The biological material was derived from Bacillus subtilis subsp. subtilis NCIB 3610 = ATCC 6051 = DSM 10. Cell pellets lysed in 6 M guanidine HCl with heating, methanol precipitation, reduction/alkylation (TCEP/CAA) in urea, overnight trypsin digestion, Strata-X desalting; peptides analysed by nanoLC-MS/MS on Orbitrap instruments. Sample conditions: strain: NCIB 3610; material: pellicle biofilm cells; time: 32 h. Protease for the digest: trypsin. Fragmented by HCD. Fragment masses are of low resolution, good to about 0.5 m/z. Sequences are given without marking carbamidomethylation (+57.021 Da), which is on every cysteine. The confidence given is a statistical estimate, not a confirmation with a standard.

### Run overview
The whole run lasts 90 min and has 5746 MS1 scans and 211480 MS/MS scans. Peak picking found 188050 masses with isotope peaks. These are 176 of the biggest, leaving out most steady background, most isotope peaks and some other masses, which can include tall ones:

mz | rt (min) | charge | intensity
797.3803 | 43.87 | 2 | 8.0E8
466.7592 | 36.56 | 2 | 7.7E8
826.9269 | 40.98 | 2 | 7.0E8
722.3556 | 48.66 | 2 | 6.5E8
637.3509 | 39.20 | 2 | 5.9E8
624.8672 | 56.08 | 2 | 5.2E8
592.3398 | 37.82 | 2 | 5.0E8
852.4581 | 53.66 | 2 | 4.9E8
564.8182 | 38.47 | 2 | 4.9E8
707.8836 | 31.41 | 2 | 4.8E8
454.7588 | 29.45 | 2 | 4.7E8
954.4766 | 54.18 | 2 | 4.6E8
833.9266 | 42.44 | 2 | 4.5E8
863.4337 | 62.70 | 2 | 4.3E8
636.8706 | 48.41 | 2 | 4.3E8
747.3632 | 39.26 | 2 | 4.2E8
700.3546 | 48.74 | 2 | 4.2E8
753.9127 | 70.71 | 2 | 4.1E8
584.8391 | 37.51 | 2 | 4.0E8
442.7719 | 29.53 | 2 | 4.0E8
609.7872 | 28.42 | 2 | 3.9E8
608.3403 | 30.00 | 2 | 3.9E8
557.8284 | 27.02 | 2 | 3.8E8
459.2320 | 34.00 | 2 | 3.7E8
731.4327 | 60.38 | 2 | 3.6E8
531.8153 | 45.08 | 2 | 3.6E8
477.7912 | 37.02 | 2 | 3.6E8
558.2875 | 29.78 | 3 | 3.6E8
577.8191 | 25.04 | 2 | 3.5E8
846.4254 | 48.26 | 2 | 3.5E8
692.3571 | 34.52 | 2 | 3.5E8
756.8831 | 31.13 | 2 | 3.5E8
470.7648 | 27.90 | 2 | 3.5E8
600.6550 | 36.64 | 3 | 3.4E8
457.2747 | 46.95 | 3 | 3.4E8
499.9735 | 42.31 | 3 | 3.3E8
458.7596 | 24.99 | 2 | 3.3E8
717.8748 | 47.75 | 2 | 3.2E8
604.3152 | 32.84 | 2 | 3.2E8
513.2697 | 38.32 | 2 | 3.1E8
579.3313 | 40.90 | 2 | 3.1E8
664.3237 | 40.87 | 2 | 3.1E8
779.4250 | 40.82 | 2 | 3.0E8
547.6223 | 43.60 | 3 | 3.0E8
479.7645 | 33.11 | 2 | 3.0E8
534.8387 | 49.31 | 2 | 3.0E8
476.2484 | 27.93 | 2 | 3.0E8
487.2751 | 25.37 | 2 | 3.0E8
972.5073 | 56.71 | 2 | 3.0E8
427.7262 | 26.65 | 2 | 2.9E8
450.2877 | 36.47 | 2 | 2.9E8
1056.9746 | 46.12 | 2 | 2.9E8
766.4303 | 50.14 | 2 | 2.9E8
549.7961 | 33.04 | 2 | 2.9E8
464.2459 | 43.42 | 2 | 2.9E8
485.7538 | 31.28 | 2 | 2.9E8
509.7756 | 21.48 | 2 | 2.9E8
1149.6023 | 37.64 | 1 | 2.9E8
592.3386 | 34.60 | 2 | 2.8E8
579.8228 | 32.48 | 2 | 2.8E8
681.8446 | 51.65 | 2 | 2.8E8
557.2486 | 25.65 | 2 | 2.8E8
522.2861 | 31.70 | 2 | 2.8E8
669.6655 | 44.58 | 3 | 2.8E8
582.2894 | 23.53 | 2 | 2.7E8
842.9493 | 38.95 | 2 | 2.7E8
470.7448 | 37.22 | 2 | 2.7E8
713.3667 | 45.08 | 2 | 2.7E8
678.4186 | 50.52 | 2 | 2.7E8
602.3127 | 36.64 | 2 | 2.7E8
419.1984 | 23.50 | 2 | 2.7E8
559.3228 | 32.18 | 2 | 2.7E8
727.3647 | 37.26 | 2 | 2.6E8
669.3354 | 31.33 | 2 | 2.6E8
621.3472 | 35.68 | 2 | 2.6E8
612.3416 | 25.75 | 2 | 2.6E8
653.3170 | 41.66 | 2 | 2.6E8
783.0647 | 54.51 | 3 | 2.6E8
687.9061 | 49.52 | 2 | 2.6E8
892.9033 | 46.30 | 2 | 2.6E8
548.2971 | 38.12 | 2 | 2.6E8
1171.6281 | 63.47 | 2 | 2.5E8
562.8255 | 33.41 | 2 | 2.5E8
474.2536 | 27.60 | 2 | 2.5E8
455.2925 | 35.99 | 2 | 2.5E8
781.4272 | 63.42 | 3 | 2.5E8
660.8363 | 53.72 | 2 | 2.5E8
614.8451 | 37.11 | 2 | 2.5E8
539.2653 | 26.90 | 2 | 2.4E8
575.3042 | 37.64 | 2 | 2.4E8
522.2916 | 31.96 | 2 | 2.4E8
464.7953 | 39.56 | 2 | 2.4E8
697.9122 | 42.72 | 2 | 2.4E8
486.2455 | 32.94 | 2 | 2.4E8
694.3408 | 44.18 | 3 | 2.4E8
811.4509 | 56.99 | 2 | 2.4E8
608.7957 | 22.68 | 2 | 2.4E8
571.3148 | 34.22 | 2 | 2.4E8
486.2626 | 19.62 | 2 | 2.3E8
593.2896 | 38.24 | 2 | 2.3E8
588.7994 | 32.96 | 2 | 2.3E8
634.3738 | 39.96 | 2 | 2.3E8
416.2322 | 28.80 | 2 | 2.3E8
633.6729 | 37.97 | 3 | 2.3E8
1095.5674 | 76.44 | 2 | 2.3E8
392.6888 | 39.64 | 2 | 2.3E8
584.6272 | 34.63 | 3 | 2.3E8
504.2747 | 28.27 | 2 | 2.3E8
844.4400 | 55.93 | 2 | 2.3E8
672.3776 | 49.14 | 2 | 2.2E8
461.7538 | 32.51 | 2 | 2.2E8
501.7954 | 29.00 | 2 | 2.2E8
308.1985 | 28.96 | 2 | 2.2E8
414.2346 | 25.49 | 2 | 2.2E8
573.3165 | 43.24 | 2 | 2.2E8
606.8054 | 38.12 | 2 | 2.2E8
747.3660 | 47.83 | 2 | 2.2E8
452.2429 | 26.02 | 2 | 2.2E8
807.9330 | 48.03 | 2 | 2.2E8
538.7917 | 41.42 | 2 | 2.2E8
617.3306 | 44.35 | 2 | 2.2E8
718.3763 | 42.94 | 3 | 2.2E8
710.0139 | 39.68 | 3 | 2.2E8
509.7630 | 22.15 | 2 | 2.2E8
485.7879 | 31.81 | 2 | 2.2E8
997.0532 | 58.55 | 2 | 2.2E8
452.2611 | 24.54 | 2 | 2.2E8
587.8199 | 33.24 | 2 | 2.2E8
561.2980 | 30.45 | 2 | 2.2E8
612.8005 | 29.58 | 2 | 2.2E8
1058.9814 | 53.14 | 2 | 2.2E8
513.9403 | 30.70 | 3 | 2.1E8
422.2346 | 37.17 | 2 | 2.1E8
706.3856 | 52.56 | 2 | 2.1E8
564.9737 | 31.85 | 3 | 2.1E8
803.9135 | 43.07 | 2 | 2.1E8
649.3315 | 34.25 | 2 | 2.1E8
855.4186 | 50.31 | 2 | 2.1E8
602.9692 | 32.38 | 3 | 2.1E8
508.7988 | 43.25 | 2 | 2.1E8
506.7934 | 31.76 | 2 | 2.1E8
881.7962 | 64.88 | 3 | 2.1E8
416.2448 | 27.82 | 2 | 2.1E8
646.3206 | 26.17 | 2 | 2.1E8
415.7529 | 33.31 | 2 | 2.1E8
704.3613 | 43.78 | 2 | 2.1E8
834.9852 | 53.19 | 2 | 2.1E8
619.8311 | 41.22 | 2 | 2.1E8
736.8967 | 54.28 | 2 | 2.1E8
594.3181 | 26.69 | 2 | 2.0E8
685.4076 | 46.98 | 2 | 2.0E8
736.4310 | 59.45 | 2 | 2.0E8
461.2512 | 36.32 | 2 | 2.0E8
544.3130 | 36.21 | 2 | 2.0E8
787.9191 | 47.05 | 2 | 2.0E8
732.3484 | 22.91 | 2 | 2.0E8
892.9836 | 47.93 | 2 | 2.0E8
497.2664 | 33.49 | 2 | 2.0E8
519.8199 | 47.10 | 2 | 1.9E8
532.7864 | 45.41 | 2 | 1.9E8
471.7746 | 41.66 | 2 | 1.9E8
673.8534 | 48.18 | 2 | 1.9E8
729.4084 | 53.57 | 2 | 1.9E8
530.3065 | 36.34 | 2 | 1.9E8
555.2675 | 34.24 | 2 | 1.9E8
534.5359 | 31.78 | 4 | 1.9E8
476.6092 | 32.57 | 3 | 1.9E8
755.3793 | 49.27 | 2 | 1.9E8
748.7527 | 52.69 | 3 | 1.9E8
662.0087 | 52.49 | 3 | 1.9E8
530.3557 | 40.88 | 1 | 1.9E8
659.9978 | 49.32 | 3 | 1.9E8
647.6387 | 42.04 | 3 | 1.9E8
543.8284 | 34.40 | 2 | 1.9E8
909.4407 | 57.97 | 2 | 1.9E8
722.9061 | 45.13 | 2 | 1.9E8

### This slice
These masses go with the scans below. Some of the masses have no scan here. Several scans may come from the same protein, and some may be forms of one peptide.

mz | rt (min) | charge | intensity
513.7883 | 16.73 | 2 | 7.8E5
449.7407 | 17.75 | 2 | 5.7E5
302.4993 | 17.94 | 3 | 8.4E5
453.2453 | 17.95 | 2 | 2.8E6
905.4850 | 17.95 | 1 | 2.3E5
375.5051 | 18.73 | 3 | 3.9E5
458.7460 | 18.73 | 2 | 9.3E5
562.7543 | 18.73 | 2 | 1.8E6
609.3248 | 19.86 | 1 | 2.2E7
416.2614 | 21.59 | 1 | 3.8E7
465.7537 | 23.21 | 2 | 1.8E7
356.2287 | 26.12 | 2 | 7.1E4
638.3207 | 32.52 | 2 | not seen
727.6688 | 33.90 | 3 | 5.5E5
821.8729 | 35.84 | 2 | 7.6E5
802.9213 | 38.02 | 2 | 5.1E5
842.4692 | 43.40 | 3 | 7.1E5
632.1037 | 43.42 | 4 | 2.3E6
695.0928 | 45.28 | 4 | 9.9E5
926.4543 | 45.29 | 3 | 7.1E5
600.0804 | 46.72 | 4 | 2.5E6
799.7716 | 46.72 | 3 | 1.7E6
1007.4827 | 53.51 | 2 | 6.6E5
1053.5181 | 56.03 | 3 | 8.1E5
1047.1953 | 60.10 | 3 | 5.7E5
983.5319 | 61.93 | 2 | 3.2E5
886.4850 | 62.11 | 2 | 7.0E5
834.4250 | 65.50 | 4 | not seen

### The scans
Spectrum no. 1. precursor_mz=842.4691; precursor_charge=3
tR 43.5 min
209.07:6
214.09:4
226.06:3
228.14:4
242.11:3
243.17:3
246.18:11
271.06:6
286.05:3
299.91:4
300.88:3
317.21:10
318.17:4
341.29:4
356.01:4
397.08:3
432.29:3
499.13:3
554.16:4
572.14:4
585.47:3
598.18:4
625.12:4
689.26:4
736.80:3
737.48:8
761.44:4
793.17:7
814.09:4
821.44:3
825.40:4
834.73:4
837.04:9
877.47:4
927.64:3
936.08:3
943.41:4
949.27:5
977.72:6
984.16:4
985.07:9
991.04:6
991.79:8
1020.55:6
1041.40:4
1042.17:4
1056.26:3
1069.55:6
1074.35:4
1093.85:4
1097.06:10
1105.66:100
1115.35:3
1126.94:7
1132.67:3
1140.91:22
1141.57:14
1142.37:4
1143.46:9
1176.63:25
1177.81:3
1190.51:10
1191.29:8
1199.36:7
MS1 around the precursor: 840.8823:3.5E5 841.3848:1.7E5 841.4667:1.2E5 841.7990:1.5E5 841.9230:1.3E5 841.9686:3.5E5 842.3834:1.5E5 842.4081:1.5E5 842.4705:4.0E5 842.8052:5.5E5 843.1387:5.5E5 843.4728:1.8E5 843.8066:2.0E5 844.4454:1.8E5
Peak labels:
246.18  y2 +VK
317.21  y3 +A
432.29  y4 +D
1199.36  y21^2
242.11  b2 +KL
341.29  b3 +V
943.41  b8
793.17  b13^2
737.48  b19^3
1140.91  b20^2 +A
228.14  y2-H2O
214.09  a2
1190.51  b21^2 or y21-H2O^2
Matches:
1) KLVGEMREPFLQRPLGELDAVK - 0.99
From: Iron-sulfur cluster carrier protein (salA, P50863)

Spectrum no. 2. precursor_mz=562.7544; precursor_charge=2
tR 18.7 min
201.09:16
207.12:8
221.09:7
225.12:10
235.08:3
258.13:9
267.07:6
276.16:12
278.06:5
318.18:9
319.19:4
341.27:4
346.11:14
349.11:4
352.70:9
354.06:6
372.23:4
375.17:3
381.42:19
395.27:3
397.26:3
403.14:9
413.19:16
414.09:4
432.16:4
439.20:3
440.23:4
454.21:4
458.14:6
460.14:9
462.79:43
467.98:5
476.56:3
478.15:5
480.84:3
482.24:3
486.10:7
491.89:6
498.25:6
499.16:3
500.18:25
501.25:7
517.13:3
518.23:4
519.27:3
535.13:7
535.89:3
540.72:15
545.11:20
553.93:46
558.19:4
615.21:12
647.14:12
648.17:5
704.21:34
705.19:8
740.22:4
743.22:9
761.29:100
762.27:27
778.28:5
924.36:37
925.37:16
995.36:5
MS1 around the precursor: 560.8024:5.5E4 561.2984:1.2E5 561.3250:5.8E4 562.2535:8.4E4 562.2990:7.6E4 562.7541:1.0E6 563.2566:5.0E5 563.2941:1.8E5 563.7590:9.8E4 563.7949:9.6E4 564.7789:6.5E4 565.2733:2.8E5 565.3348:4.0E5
Peak labels:
276.16  y2 +EK
413.19  y3 +H
500.18  y4 +S
647.14  y5 +F
704.21  y6 +G
352.70  y6^2
761.29  y7 +G
381.42  y7^2
924.36  y8 +Y
462.79  y8^2
995.36  y9 +A
498.25  y9^2
201.09  b2 +EA
478.15  b5 +YGG
258.13  y2-H2O
482.24  y4-H2O
743.22  y7-H2O
346.11  b3-H2O
403.14  b4-H2O
460.14  b5-H2O
553.93  parent-H2O^2
414.09  y3 isotope
501.25  y4 isotope
648.17  y5 isotope
705.19  y6 isotope
762.27  y7 isotope
925.37  y8 isotope
Matches:
1) EAYGGFSHEK - 0.99
From: UPF0750 membrane protein YdeO (ydeO, P96672)

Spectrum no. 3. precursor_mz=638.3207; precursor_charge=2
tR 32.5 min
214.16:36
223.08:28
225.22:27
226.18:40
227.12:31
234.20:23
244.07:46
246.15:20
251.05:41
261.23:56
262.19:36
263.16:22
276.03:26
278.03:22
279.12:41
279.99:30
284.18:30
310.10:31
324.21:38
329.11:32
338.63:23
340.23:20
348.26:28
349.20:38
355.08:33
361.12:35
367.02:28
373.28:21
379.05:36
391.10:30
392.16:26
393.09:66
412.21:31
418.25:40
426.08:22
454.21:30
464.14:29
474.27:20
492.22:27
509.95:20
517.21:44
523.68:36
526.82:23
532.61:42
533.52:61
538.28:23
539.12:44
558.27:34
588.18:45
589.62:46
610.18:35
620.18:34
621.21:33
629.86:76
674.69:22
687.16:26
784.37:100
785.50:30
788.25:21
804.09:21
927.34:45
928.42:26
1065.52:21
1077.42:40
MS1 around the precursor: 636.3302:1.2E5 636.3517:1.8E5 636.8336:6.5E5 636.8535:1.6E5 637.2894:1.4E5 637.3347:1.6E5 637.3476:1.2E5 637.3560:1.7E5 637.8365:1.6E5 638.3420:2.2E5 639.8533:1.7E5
Peak labels: no ion series assigned
Matches: not identified

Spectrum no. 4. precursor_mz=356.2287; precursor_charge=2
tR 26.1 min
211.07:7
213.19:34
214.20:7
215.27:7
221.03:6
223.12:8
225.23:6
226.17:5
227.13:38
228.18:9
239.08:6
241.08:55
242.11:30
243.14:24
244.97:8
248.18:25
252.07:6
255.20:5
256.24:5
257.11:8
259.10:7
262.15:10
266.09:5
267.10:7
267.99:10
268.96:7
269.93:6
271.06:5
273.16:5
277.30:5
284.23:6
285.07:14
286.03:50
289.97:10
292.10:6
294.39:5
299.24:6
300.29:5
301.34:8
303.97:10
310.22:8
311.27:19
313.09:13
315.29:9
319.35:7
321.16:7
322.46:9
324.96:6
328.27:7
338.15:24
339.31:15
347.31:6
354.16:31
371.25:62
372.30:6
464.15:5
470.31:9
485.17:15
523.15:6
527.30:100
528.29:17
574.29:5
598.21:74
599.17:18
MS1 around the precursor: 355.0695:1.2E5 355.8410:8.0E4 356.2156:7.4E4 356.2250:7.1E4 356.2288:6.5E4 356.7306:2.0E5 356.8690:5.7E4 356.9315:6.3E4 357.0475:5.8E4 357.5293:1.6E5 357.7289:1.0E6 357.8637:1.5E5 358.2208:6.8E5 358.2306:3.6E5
Peak labels:
371.25  y3 +PVR
470.31  y4 +V
527.30  y5 +G
598.21  y6 +A
257.11  y2-NH3
372.30  y3 isotope
528.29  y5 isotope
599.17  y6 isotope
Matches:
1) LAGVPVR - 0.60
From: Putative glycosyltransferase EpsF (epsF, P71055), if the peptide is right

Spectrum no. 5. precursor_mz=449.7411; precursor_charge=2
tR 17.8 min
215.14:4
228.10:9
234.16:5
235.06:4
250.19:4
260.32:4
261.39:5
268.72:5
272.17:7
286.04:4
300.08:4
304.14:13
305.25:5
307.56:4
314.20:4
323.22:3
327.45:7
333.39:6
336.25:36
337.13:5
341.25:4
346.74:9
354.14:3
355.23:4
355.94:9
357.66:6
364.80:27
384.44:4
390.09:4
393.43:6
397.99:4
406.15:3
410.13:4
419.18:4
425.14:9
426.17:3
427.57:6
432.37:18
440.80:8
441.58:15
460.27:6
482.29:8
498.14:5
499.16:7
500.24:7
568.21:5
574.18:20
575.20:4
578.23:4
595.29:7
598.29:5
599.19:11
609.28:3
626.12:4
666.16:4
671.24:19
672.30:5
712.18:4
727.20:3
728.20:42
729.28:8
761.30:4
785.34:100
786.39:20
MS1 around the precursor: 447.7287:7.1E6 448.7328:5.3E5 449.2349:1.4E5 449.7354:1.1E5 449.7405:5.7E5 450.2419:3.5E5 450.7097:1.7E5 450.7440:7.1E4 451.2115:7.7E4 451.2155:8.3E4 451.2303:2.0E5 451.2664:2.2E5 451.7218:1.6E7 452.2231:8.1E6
Peak labels:
304.14  y3 +PST
460.27  y4 +R
574.18  y5 +N
671.24  y6 +P
336.25  y6^2
728.20  y7 +G
364.80  y7^2
785.34  y8 +G
228.10  b3 +LGG
595.29  b6 +PNR
346.74  b7^2 +P
578.23  b6-NH3
761.30  b8-H2O
440.80  parent-H2O^2
575.20  y5 isotope
672.30  y6 isotope
729.28  y7 isotope
786.39  y8 isotope
Matches:
1) LGGPNRPST - 0.99
From: Small, acid-soluble spore protein M (sspM, Q7WY65)

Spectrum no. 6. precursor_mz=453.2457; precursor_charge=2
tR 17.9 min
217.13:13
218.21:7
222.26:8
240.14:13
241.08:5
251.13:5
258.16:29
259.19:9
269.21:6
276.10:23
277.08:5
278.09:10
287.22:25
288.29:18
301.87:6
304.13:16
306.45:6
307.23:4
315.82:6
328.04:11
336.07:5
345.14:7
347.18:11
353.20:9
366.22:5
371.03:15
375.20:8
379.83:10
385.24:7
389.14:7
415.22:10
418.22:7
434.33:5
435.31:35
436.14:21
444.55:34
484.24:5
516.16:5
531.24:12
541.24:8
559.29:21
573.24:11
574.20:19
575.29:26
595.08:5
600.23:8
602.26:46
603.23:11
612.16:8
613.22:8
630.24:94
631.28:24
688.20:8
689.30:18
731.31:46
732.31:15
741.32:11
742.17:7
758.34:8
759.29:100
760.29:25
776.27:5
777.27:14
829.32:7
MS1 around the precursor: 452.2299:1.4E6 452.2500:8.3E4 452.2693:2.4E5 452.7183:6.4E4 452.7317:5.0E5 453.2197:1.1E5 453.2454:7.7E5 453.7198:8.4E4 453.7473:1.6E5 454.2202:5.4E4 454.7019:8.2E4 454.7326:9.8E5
Peak labels:
531.24  y5
602.26  y6 +A
758.34  y7 +R
379.83  y7^2
304.13  b2 +FR
375.20  b3 +A
559.29  b5 +PS
630.24  b6 +A
759.29  b7 +E
541.24  b5-H2O
276.10  y2 or a2
347.18  y3 or a3
741.32  b7-H2O or y7-NH3
444.55  parent-H2O^2
603.23  y6 isotope
631.28  b6 isotope
760.29  b7 isotope
Matches:
1) FRAPSAEK - 0.99
From: Iron-sulfur cluster carrier protein (salA, P50863)

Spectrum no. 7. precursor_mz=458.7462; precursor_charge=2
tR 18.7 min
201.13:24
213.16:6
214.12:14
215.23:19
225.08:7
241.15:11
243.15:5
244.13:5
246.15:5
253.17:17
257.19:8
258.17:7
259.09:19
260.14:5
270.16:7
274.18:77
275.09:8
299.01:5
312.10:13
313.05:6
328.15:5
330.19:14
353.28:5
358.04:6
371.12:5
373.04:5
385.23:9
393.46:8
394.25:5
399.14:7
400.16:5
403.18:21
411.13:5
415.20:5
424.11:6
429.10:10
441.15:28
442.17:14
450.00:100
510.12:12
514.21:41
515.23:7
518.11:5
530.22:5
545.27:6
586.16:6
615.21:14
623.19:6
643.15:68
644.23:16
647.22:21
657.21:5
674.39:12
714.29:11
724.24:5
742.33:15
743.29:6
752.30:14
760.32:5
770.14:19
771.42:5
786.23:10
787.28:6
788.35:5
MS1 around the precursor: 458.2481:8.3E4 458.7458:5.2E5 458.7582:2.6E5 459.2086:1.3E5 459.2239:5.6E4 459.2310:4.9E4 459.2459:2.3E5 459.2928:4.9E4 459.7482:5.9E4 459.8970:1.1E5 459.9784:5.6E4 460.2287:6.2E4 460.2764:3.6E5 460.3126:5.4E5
Peak labels:
274.18  y2 +VR
403.18  y3 +E
647.22  y5 +ED
270.16  b2 +IR
399.14  b3 +E
514.21  b4 +D
643.15  b5 +E
742.33  b6 +V
385.23  y3-H2O
253.17  b2-NH3
724.24  b6-H2O
371.12  a3
714.29  a6
450.00  parent-H2O^2
515.23  b4 isotope
644.23  b5 isotope
743.29  b6 isotope
Matches:
1) IREDEVR - 0.98
From: Iron-sulfur cluster carrier protein (salA, P50863)

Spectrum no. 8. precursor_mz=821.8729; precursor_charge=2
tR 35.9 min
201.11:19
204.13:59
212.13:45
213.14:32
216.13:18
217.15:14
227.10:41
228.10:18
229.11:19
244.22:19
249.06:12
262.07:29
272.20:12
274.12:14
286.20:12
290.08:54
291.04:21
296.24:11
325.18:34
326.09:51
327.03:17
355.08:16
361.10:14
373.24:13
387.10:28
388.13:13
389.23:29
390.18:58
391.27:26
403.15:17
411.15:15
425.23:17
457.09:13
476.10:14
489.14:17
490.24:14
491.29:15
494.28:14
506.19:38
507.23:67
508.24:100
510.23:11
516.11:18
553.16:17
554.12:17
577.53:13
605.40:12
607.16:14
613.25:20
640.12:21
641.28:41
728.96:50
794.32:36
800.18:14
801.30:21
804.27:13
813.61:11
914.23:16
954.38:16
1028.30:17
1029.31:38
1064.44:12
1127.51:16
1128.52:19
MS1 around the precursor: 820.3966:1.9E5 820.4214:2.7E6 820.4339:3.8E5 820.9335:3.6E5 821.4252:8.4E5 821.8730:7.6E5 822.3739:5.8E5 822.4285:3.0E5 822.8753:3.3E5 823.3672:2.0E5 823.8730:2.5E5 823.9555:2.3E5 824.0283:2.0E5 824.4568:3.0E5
Peak labels:
204.13  y2 +GK
390.18  y3 +W
553.16  y4 +Y
640.12  y5 +S
800.18  y6 +C
914.23  y7 +N
1028.30  y8 +N
1127.51  y9 +V
227.10  b2 +IL
387.10  b3 +C
516.11  b4 +E
Matches:
1) ILCEVNNCSYWGK - 0.99
From: Uncharacterized protein YtzL (ytzL, C0H3Q2)

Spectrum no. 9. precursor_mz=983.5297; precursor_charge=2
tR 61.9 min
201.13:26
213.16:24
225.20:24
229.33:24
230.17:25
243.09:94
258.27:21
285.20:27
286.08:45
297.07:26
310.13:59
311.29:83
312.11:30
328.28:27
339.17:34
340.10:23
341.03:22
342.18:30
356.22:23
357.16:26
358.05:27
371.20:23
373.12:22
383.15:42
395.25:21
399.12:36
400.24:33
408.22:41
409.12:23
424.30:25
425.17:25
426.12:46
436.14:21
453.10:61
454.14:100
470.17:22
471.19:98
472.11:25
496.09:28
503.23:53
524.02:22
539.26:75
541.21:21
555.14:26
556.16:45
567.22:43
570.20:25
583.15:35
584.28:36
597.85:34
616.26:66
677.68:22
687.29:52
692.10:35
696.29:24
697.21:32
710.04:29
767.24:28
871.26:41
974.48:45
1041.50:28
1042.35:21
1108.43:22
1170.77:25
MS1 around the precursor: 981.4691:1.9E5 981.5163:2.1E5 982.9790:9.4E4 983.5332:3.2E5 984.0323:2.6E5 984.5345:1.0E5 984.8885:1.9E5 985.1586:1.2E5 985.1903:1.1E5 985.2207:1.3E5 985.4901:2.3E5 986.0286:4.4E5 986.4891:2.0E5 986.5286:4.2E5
Peak labels:
503.23  y5
616.26  y6 +L
687.29  y7 +A
1041.50  y11
1170.77  y12 +E
692.10  y14^2 +PD
243.09  b3 +ANG
356.22  b4 +I
471.19  b5 +D
584.28  b6 +I
371.20  y3-H2O
225.20  b3-H2O
339.17  b4-NH3
453.10  b5-H2O
454.14  b5-NH3
567.22  b6-NH3
974.48  parent-H2O^2
472.11  b5 isotope
1042.35  y11 isotope
Matches:
1) ANGIDIPDEGLALALGGLEK - 0.99
From: Penicillin-binding protein 1F (pbpF, P38050)

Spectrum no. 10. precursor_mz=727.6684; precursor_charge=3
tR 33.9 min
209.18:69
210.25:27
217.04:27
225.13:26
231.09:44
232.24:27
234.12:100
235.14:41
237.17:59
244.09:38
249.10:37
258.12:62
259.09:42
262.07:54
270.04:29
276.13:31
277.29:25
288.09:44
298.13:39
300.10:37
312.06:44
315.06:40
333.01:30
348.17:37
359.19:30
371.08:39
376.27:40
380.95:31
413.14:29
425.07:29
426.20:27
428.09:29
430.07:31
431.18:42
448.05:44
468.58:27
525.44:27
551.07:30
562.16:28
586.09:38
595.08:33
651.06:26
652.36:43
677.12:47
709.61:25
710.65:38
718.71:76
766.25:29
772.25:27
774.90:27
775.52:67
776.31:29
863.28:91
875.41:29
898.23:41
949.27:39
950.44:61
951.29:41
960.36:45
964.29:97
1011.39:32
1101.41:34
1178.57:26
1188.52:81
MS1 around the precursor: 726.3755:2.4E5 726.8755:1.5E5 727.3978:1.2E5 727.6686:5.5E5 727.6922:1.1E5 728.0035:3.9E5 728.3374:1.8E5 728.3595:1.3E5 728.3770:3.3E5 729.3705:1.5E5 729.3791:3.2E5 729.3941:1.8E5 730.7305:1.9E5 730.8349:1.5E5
Peak labels:
376.27  y3 +NSR
677.12  y6 +TAE
863.28  y8 +GE
964.29  y9 +T
1101.41  y10 +H
551.07  y10^2
1188.52  y11 +S
595.08  y11^2
775.52  y14^2 +YVV
1011.39  y19^2
333.01  b3 +CTA
448.05  b4 +D
766.25  y14-H2O^2
651.06  b12-H2O^2
234.12  a2
262.07  y2 or b2
430.07  y12^3 or b4-H2O
960.36  y18^2 or b18^2
Matches:
1) CTADAIYVVSHTGETAENSR - 0.99
From: Uncharacterized protein YtzL (ytzL, C0H3Q2)

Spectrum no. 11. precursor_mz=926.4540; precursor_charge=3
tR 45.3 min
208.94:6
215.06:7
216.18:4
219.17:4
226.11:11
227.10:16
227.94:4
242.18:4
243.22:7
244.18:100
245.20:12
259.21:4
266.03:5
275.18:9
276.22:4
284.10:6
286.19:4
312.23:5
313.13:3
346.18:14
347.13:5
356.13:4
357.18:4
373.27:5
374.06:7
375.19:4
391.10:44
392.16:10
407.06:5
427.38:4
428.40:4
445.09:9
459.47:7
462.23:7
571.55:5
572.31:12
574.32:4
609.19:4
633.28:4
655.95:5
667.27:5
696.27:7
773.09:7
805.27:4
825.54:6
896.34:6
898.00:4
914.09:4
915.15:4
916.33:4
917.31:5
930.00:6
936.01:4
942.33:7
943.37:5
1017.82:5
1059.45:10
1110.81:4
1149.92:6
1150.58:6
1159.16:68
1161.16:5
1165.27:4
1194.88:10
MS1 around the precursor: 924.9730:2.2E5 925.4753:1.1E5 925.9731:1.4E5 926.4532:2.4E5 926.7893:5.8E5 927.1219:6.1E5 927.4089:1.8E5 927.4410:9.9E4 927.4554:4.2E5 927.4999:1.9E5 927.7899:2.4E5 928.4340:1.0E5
Peak labels:
275.18  y2 +KK
346.18  y3 +A
459.47  y4 +I
574.32  y5 +D
244.18  b2 +DQ
391.10  b3 +F
462.23  b4 +A
226.11  b2-H2O
227.10  b2-NH3
445.09  b4-NH3
392.16  b3 isotope
Matches:
1) DQFAPSVYDENHPIGEIYQDIAKK - 0.90
From: Iron-sulfur cluster carrier protein (salA, P50863)

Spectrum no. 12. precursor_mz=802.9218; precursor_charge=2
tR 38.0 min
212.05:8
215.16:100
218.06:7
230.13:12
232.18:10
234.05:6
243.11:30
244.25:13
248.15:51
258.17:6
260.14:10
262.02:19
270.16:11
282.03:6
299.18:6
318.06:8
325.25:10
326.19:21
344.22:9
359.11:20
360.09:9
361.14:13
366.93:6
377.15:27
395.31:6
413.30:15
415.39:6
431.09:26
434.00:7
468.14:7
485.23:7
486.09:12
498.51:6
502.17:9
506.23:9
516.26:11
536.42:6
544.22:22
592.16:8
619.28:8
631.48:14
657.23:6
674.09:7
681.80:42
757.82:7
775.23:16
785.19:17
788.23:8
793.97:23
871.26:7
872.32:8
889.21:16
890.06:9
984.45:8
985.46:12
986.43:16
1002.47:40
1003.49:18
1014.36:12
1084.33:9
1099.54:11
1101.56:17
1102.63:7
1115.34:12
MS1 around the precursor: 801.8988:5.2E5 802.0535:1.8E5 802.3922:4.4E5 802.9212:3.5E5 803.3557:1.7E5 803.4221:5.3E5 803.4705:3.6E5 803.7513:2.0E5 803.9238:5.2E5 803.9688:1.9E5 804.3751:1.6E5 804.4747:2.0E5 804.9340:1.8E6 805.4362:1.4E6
Peak labels:
248.15  y2 +TK
377.15  y3 +E
506.23  y4 +E
619.28  y5 +L
775.23  y6 +R
1002.47  y8 +IN
1101.56  y9 +V
631.48  y10^2 +C
681.80  y11^2 +T
243.11  b2 +EI
344.22  b3 +T
986.43  b8
1099.54  b9 +L
230.13  y2-H2O
359.11  y3-H2O
872.32  y7-NH3
984.45  y8-H2O
985.46  y8-NH3
326.19  b3-H2O
486.09  b4-H2O
215.16  a2
793.97  parent-H2O^2
1003.49  y8 isotope
1102.63  y9 isotope
Matches:
1) EITCVINRLEETK - 0.99
From: UPF0750 membrane protein YdeO (ydeO, P96672)

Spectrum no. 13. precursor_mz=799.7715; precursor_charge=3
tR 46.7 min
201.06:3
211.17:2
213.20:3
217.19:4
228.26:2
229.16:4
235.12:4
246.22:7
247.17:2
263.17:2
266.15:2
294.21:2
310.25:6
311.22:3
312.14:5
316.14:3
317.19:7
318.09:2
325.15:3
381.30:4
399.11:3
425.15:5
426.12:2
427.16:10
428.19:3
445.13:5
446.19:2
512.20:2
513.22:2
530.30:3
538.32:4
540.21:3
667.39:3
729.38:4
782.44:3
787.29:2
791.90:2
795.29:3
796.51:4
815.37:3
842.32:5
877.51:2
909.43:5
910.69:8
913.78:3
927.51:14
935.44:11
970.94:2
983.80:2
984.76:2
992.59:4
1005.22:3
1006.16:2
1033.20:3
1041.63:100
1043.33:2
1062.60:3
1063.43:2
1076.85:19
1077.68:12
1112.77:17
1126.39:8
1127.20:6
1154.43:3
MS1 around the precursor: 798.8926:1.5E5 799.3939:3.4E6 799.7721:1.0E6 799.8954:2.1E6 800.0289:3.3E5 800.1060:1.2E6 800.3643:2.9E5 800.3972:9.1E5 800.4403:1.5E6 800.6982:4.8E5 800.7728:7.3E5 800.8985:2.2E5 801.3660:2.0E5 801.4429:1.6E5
Compared with scan 1, this peptide measures about 128.09 Da lighter. Shared peaks include that scan's y2 and y3. Shifted by that mass, divided by the ion's charge: that scan's b3 to 213.20 (b2 here), b8 to 815.37 (b7 here), b20^2 to 1076.85 (b19^2 here).
Peak labels:
246.22  y2 +VK
317.19  y3 +A
791.90  y14^2
213.20  b2 +LV
399.11  b4 +GE
815.37  b7 +MRE
1076.85  b19^2
229.16  y2-NH3
381.30  b4-H2O
Matches:
1) LVGEMREPFLQRPLGELDAVK - 0.90
From: Iron-sulfur cluster carrier protein (salA, P50863)

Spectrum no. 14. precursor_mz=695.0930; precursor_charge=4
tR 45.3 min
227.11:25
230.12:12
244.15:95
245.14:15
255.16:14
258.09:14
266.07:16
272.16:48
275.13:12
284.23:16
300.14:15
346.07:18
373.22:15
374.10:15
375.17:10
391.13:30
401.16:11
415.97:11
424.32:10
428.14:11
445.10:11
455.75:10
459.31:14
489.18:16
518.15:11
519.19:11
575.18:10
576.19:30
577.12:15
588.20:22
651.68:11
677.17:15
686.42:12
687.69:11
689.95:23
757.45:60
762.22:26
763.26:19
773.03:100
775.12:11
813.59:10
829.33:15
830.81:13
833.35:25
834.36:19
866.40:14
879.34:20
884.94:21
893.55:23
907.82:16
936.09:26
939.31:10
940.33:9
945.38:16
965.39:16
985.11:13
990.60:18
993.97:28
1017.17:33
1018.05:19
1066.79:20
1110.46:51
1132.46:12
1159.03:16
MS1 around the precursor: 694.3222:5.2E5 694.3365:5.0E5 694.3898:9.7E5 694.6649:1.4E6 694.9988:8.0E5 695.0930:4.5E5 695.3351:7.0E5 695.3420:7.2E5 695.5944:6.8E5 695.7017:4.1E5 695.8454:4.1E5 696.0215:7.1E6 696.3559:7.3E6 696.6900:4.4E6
The same neutral mass as scan 11, at another charge and at about the same time. Shared peaks include scan 11's b2, b3, y2, y3 and y4.
Peak labels:
275.13  y2 +KK
346.07  y3 +A
459.31  y4 +I
813.59  y14^2
1017.17  y17^2 +YDE
1066.79  y18^2 +V
1110.46  y19^2 +S
1159.03  y20^2 +P
773.03  y20^3
244.15  b2 +DQ
391.13  b3 +F
227.11  b2-NH3
374.10  b3-NH3
373.22  b3-H2O or b7^2
Matches:
1) DQFAPSVYDENHPIGEIYQDIAKK - 0.90
From: Iron-sulfur cluster carrier protein (salA, P50863)

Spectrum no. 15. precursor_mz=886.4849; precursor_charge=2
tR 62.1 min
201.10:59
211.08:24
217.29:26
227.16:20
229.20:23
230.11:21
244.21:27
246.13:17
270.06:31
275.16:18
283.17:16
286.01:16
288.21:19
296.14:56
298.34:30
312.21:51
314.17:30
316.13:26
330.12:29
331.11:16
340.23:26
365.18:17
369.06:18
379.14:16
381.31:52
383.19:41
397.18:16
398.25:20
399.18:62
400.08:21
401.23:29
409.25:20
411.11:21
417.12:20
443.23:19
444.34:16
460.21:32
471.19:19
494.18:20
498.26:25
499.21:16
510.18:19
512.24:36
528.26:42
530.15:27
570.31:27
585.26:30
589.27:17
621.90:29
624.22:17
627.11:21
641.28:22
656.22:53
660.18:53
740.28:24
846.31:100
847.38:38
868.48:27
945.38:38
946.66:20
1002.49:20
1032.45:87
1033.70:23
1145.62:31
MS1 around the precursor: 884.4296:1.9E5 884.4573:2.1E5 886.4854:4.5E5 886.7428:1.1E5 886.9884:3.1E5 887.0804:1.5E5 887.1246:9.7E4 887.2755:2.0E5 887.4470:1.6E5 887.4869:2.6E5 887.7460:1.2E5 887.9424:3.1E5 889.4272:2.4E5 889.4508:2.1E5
Peak labels:
246.13  y2 +AR
460.21  y4 +TI
589.27  y5 +E
660.18  y6 +A
846.31  y7 +W
945.38  y8 +V
1032.45  y9 +S
1145.62  y10 +I
621.90  y11^2 +P
201.10  b2 +LS
314.17  b3 +L
401.23  b4 +S
530.15  b5 +E
627.11  b6 +P
740.28  b7 +I
443.23  y4-NH3
296.14  b3-H2O
383.19  b4-H2O
512.24  b5-H2O
286.01  a3
847.38  y7 isotope
Matches:
1) LSLSEPISVWAETIAR - 0.99
From: Putative glycosyltransferase EpsF (epsF, P71055)

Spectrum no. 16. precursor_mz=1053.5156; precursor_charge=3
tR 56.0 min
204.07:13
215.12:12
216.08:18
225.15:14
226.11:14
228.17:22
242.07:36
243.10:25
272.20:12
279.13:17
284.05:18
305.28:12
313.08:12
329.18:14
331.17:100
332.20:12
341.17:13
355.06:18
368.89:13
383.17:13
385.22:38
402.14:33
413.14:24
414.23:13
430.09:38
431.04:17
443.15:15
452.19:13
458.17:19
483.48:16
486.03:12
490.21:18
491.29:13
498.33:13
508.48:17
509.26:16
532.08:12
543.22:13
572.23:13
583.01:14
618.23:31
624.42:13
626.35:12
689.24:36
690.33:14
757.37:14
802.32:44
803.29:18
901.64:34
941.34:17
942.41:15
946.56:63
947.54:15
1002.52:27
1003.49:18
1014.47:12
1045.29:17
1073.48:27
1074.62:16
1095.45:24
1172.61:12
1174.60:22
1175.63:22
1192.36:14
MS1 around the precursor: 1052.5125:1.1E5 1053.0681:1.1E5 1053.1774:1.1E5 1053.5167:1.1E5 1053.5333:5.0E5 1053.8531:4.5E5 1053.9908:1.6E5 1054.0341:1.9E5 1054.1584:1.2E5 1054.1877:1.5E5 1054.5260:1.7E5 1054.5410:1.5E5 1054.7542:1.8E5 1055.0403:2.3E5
Peak labels: no ion series assigned
Matches: not identified

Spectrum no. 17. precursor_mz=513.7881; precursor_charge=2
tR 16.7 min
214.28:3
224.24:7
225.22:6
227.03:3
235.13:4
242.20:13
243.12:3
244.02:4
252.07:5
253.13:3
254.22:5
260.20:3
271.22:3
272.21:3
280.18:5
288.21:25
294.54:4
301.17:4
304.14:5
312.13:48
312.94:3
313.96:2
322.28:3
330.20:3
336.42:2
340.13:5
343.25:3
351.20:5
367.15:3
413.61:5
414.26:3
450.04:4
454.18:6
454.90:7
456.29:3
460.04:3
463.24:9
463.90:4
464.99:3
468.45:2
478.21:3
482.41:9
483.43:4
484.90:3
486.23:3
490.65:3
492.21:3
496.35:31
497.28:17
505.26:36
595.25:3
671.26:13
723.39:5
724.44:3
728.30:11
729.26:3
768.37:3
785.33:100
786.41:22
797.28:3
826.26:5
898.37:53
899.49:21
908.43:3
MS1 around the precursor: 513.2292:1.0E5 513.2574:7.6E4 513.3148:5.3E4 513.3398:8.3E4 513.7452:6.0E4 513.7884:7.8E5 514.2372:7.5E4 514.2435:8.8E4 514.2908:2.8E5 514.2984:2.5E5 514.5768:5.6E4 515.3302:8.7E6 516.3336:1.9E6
Against scan 5, this peptide measures about 128.09 Da heavier. Shared peaks include that scan's y3, y6, y7 and y8. Moved by the same mass: scan 5's b6 to 723.39 (b7 here).
Peak labels:
304.14  y3 +PST
671.26  y6 +PNR
728.30  y7 +G
785.33  y8 +G
898.37  y9 +L
242.20  b2 +KL
723.39  b7
271.22  a3
724.44  b7 isotope
729.26  y7 isotope
786.41  y8 isotope
899.49  y9 isotope
Matches:
1) KLGGPNRPST - 0.99
From: Small, acid-soluble spore protein M (sspM, Q7WY65)

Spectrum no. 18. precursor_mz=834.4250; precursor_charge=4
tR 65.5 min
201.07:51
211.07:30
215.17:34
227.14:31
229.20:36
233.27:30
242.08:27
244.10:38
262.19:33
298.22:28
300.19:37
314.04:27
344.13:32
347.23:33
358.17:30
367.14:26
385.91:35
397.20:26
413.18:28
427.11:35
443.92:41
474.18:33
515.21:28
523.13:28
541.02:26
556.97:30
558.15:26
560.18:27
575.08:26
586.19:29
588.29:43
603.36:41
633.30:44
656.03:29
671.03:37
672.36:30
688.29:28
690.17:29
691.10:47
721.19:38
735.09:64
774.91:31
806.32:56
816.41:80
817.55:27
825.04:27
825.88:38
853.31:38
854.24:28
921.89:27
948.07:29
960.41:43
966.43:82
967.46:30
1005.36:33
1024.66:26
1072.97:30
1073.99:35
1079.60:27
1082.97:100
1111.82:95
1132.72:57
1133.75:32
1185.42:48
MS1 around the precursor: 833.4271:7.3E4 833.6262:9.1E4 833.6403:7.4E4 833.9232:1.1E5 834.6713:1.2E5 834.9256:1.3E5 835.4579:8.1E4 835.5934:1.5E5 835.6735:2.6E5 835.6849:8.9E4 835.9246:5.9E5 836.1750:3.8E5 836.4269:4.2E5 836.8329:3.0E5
Peak labels:
948.07  y17^2
1005.36  y18^2 +N
1082.97  y20^2 +GV
1111.82  y21^2 +G
1185.42  y22^2 +F
633.30  b5
853.31  b7 +YG
966.43  b8 +L
586.19  b10^2 +FG
242.08  a2
967.46  b8 isotope
Matches:
1) RISFEYGLFGGVNDQVEHAEELADLLEGVK - 0.90
From: Probable dual-specificity RNA methyltransferase RlmN (rlmN, O34617)

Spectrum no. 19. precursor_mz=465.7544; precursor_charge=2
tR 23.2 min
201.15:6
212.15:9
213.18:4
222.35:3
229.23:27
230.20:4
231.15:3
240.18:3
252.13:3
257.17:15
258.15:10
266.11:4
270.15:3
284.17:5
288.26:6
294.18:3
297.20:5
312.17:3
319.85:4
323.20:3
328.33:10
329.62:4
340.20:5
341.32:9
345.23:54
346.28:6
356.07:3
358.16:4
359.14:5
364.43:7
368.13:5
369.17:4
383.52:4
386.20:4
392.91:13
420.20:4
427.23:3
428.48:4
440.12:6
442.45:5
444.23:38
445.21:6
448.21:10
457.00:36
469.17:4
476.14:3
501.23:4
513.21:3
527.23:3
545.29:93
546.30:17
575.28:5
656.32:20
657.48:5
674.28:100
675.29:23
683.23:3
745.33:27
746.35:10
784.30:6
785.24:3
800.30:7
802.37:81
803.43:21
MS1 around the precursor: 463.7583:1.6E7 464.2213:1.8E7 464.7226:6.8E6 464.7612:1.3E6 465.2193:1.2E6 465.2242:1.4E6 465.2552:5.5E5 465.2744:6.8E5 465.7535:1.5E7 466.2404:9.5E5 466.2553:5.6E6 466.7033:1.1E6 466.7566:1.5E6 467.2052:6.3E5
Peak labels:
288.26  y2 +LR
345.23  y3 +G
444.23  y4 +V
545.29  y5 +T
674.28  y6 +E
745.33  y7 +A
802.37  y8 +G
257.17  b4
386.20  b5 +E
270.15  y2-H2O
427.23  y4-NH3
527.23  y5-H2O
656.32  y6-H2O
392.91  y8-H2O^2
368.13  b5-H2O
469.17  b6-H2O
358.16  a5
457.00  parent-H2O^2
445.21  y4 isotope
546.30  y5 isotope
657.48  y6-H2O isotope
675.29  y6 isotope
746.35  y7 isotope
803.43  y8 isotope
Matches:
1) GAGAETVGLR - 0.99
From: Iron-sulfur cluster carrier protein (salA, P50863)

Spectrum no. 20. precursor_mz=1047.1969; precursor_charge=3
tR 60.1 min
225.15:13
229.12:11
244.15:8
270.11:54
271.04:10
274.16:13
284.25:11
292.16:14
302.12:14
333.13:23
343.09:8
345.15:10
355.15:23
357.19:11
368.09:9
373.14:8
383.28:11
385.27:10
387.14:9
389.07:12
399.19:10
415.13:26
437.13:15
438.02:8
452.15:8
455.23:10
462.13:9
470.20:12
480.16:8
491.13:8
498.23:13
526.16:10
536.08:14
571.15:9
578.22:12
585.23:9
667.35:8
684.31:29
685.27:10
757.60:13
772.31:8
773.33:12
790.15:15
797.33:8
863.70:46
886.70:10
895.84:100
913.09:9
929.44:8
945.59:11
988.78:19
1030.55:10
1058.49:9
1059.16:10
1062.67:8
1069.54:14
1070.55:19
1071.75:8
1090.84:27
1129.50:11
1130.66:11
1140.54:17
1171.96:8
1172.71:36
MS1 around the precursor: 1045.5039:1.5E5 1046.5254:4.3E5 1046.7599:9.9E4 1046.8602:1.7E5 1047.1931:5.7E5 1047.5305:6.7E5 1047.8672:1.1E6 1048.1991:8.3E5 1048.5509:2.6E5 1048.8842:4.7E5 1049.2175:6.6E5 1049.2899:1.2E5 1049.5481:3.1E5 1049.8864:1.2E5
Peak labels:
333.13  y3 +GEK
462.13  y4 +E
773.33  y7 +PTI
387.14  y7^2
929.44  y8 +R
1129.50  y10 +TV
895.84  y16^2
1171.96  y21^2
270.11  b3 +VGL
383.28  b4 +I
498.23  b5 +D
684.31  b7 +AD
343.09  b7^2
797.33  b8 +I
685.27  b7 isotope
Matches:
1) VGLIDADIYGFSVPDMM(ox)GITVRPTIEGEK - 0.45
2) VGLIDADIYGFSVPDM(ox)MGITVRPTIEGEK - 0.40
From: Iron-sulfur cluster carrier protein (salA, P50863)

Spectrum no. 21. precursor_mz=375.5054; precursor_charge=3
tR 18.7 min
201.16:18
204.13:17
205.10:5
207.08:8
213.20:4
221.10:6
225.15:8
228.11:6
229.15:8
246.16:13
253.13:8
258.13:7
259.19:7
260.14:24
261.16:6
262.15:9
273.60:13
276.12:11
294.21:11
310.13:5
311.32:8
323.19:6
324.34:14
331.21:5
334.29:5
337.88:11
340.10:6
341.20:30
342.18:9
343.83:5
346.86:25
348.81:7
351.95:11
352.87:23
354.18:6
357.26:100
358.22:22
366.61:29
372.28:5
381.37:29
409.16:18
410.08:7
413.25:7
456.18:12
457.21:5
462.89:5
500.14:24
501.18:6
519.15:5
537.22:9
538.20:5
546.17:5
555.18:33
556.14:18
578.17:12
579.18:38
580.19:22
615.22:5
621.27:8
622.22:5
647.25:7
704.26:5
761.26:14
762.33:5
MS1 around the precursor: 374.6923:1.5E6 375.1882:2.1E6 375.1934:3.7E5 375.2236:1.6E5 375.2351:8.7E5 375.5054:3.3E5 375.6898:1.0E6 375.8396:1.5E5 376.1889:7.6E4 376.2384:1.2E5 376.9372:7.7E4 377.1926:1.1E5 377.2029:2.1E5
The same neutral mass as scan 2, in a different charge state and at about the same time. Recurring here: scan 2's y3, y4, y5, y6, y6^2, y7, y7^2 and y8^2.
Peak labels:
276.12  y2 +EK
413.25  y3 +H
207.08  y3^2
500.14  y4 +S
647.25  y5 +F
324.34  y5^2
704.26  y6 +G
352.87  y6^2
761.26  y7 +G
381.37  y7^2
462.89  y8^2 +Y
201.16  b2 +EA
258.13  y2-H2O
501.18  y4 isotope
762.33  y7 isotope
Matches:
1) EAYGGFSHEK - 0.99
From: UPF0750 membrane protein YdeO (ydeO, P96672)

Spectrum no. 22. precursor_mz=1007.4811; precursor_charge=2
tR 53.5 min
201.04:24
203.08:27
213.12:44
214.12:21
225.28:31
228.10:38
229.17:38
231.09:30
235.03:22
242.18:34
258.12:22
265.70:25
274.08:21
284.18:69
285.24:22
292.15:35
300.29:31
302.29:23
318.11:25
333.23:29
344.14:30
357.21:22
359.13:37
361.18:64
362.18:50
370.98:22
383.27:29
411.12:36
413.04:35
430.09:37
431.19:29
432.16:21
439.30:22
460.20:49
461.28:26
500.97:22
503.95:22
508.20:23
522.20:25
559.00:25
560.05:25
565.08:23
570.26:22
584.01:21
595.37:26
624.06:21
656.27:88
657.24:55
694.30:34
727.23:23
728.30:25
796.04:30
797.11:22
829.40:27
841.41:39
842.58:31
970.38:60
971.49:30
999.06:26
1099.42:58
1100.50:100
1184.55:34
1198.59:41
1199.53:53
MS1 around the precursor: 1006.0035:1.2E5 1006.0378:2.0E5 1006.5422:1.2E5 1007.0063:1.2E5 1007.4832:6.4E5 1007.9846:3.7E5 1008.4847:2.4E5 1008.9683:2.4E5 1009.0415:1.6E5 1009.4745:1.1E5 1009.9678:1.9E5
Peak labels:
361.18  y2 +WR
460.20  y3 +V
656.27  y5 +PV
727.23  y6 +A
841.41  y7 +N
970.38  y8 +E
1099.42  y9 +E
1198.59  y10 +V
231.09  b2 +VM
318.11  b3 +S
522.20  b5 +M(ox)G
213.12  b2-H2O
203.08  a2
971.49  y8 isotope
Matches:
1) VMSM(ox)GFFVEENAPVVWR - 0.99
From: Iron-sulfur cluster carrier protein (salA, P50863)

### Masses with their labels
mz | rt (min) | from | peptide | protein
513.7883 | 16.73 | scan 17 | KLGGPNRPST | sspM
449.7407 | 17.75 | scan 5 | LGGPNRPST | sspM
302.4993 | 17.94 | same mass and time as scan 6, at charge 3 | FRAPSAEK | salA
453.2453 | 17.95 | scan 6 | FRAPSAEK | salA
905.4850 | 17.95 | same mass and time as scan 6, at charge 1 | FRAPSAEK | salA
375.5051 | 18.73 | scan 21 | EAYGGFSHEK | ydeO
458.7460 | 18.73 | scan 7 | IREDEVR | salA
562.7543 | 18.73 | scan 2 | EAYGGFSHEK | ydeO
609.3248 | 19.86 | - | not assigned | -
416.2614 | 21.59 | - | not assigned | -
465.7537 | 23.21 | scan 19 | GAGAETVGLR | salA
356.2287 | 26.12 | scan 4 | LAGVPVR (uncertain) | epsF, if the peptide is right
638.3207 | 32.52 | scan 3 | not assigned | -
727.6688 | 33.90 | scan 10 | CTADAIYVVSHTGETAENSR | ytzL
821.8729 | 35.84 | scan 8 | ILCEVNNCSYWGK | ytzL
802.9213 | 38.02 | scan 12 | EITCVINRLEETK | ydeO
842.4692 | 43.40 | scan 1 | KLVGEMREPFLQRPLGELDAVK | salA
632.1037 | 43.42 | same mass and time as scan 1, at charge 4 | KLVGEMREPFLQRPLGELDAVK | salA
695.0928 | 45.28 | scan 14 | DQFAPSVYDENHPIGEIYQDIAKK | salA
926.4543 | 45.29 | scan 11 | DQFAPSVYDENHPIGEIYQDIAKK | salA
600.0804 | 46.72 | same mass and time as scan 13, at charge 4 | LVGEMREPFLQRPLGELDAVK | salA
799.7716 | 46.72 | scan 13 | LVGEMREPFLQRPLGELDAVK | salA
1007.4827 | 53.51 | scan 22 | VMSM(ox)GFFVEENAPVVWR | salA
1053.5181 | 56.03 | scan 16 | not assigned | -
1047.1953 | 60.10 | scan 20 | VGLIDADIYGFSVPDMM(ox)GITVRPTIEGEK (site uncertain) | salA
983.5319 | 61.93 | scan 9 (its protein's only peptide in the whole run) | ANGIDIPDEGLALALGGLEK | pbpF (rests on one peptide)
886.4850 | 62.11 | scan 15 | LSLSEPISVWAETIAR | epsF
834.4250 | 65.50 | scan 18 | RISFEYGLFGGVNDQVEHAEELADLLEGVK | rlmN

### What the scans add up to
- Scans 1, 6, 7, 11, 13, 14, 19, 20 and 22: 8 peptides of Iron-sulfur cluster carrier protein (salA, P50863). These scans cover residues 2-30, 68-77, 89-96, 138-166, 177-193 and 320-343 of its 352 residues.
- Scans 2, 12 and 21: 2 peptides of UPF0750 membrane protein YdeO (ydeO, P96672). These scans cover residues 233-242 and 245-257 of its 290 residues.
- Scans 5 and 17: 2 peptides of Small, acid-soluble spore protein M (sspM, Q7WY65). These scans cover residues 25-34 of its 34 residues.
- Scans 8 and 10: 2 peptides of Uncharacterized protein YtzL (ytzL, C0H3Q2). These scans cover residues 5-17 and 21-40 of its 52 residues.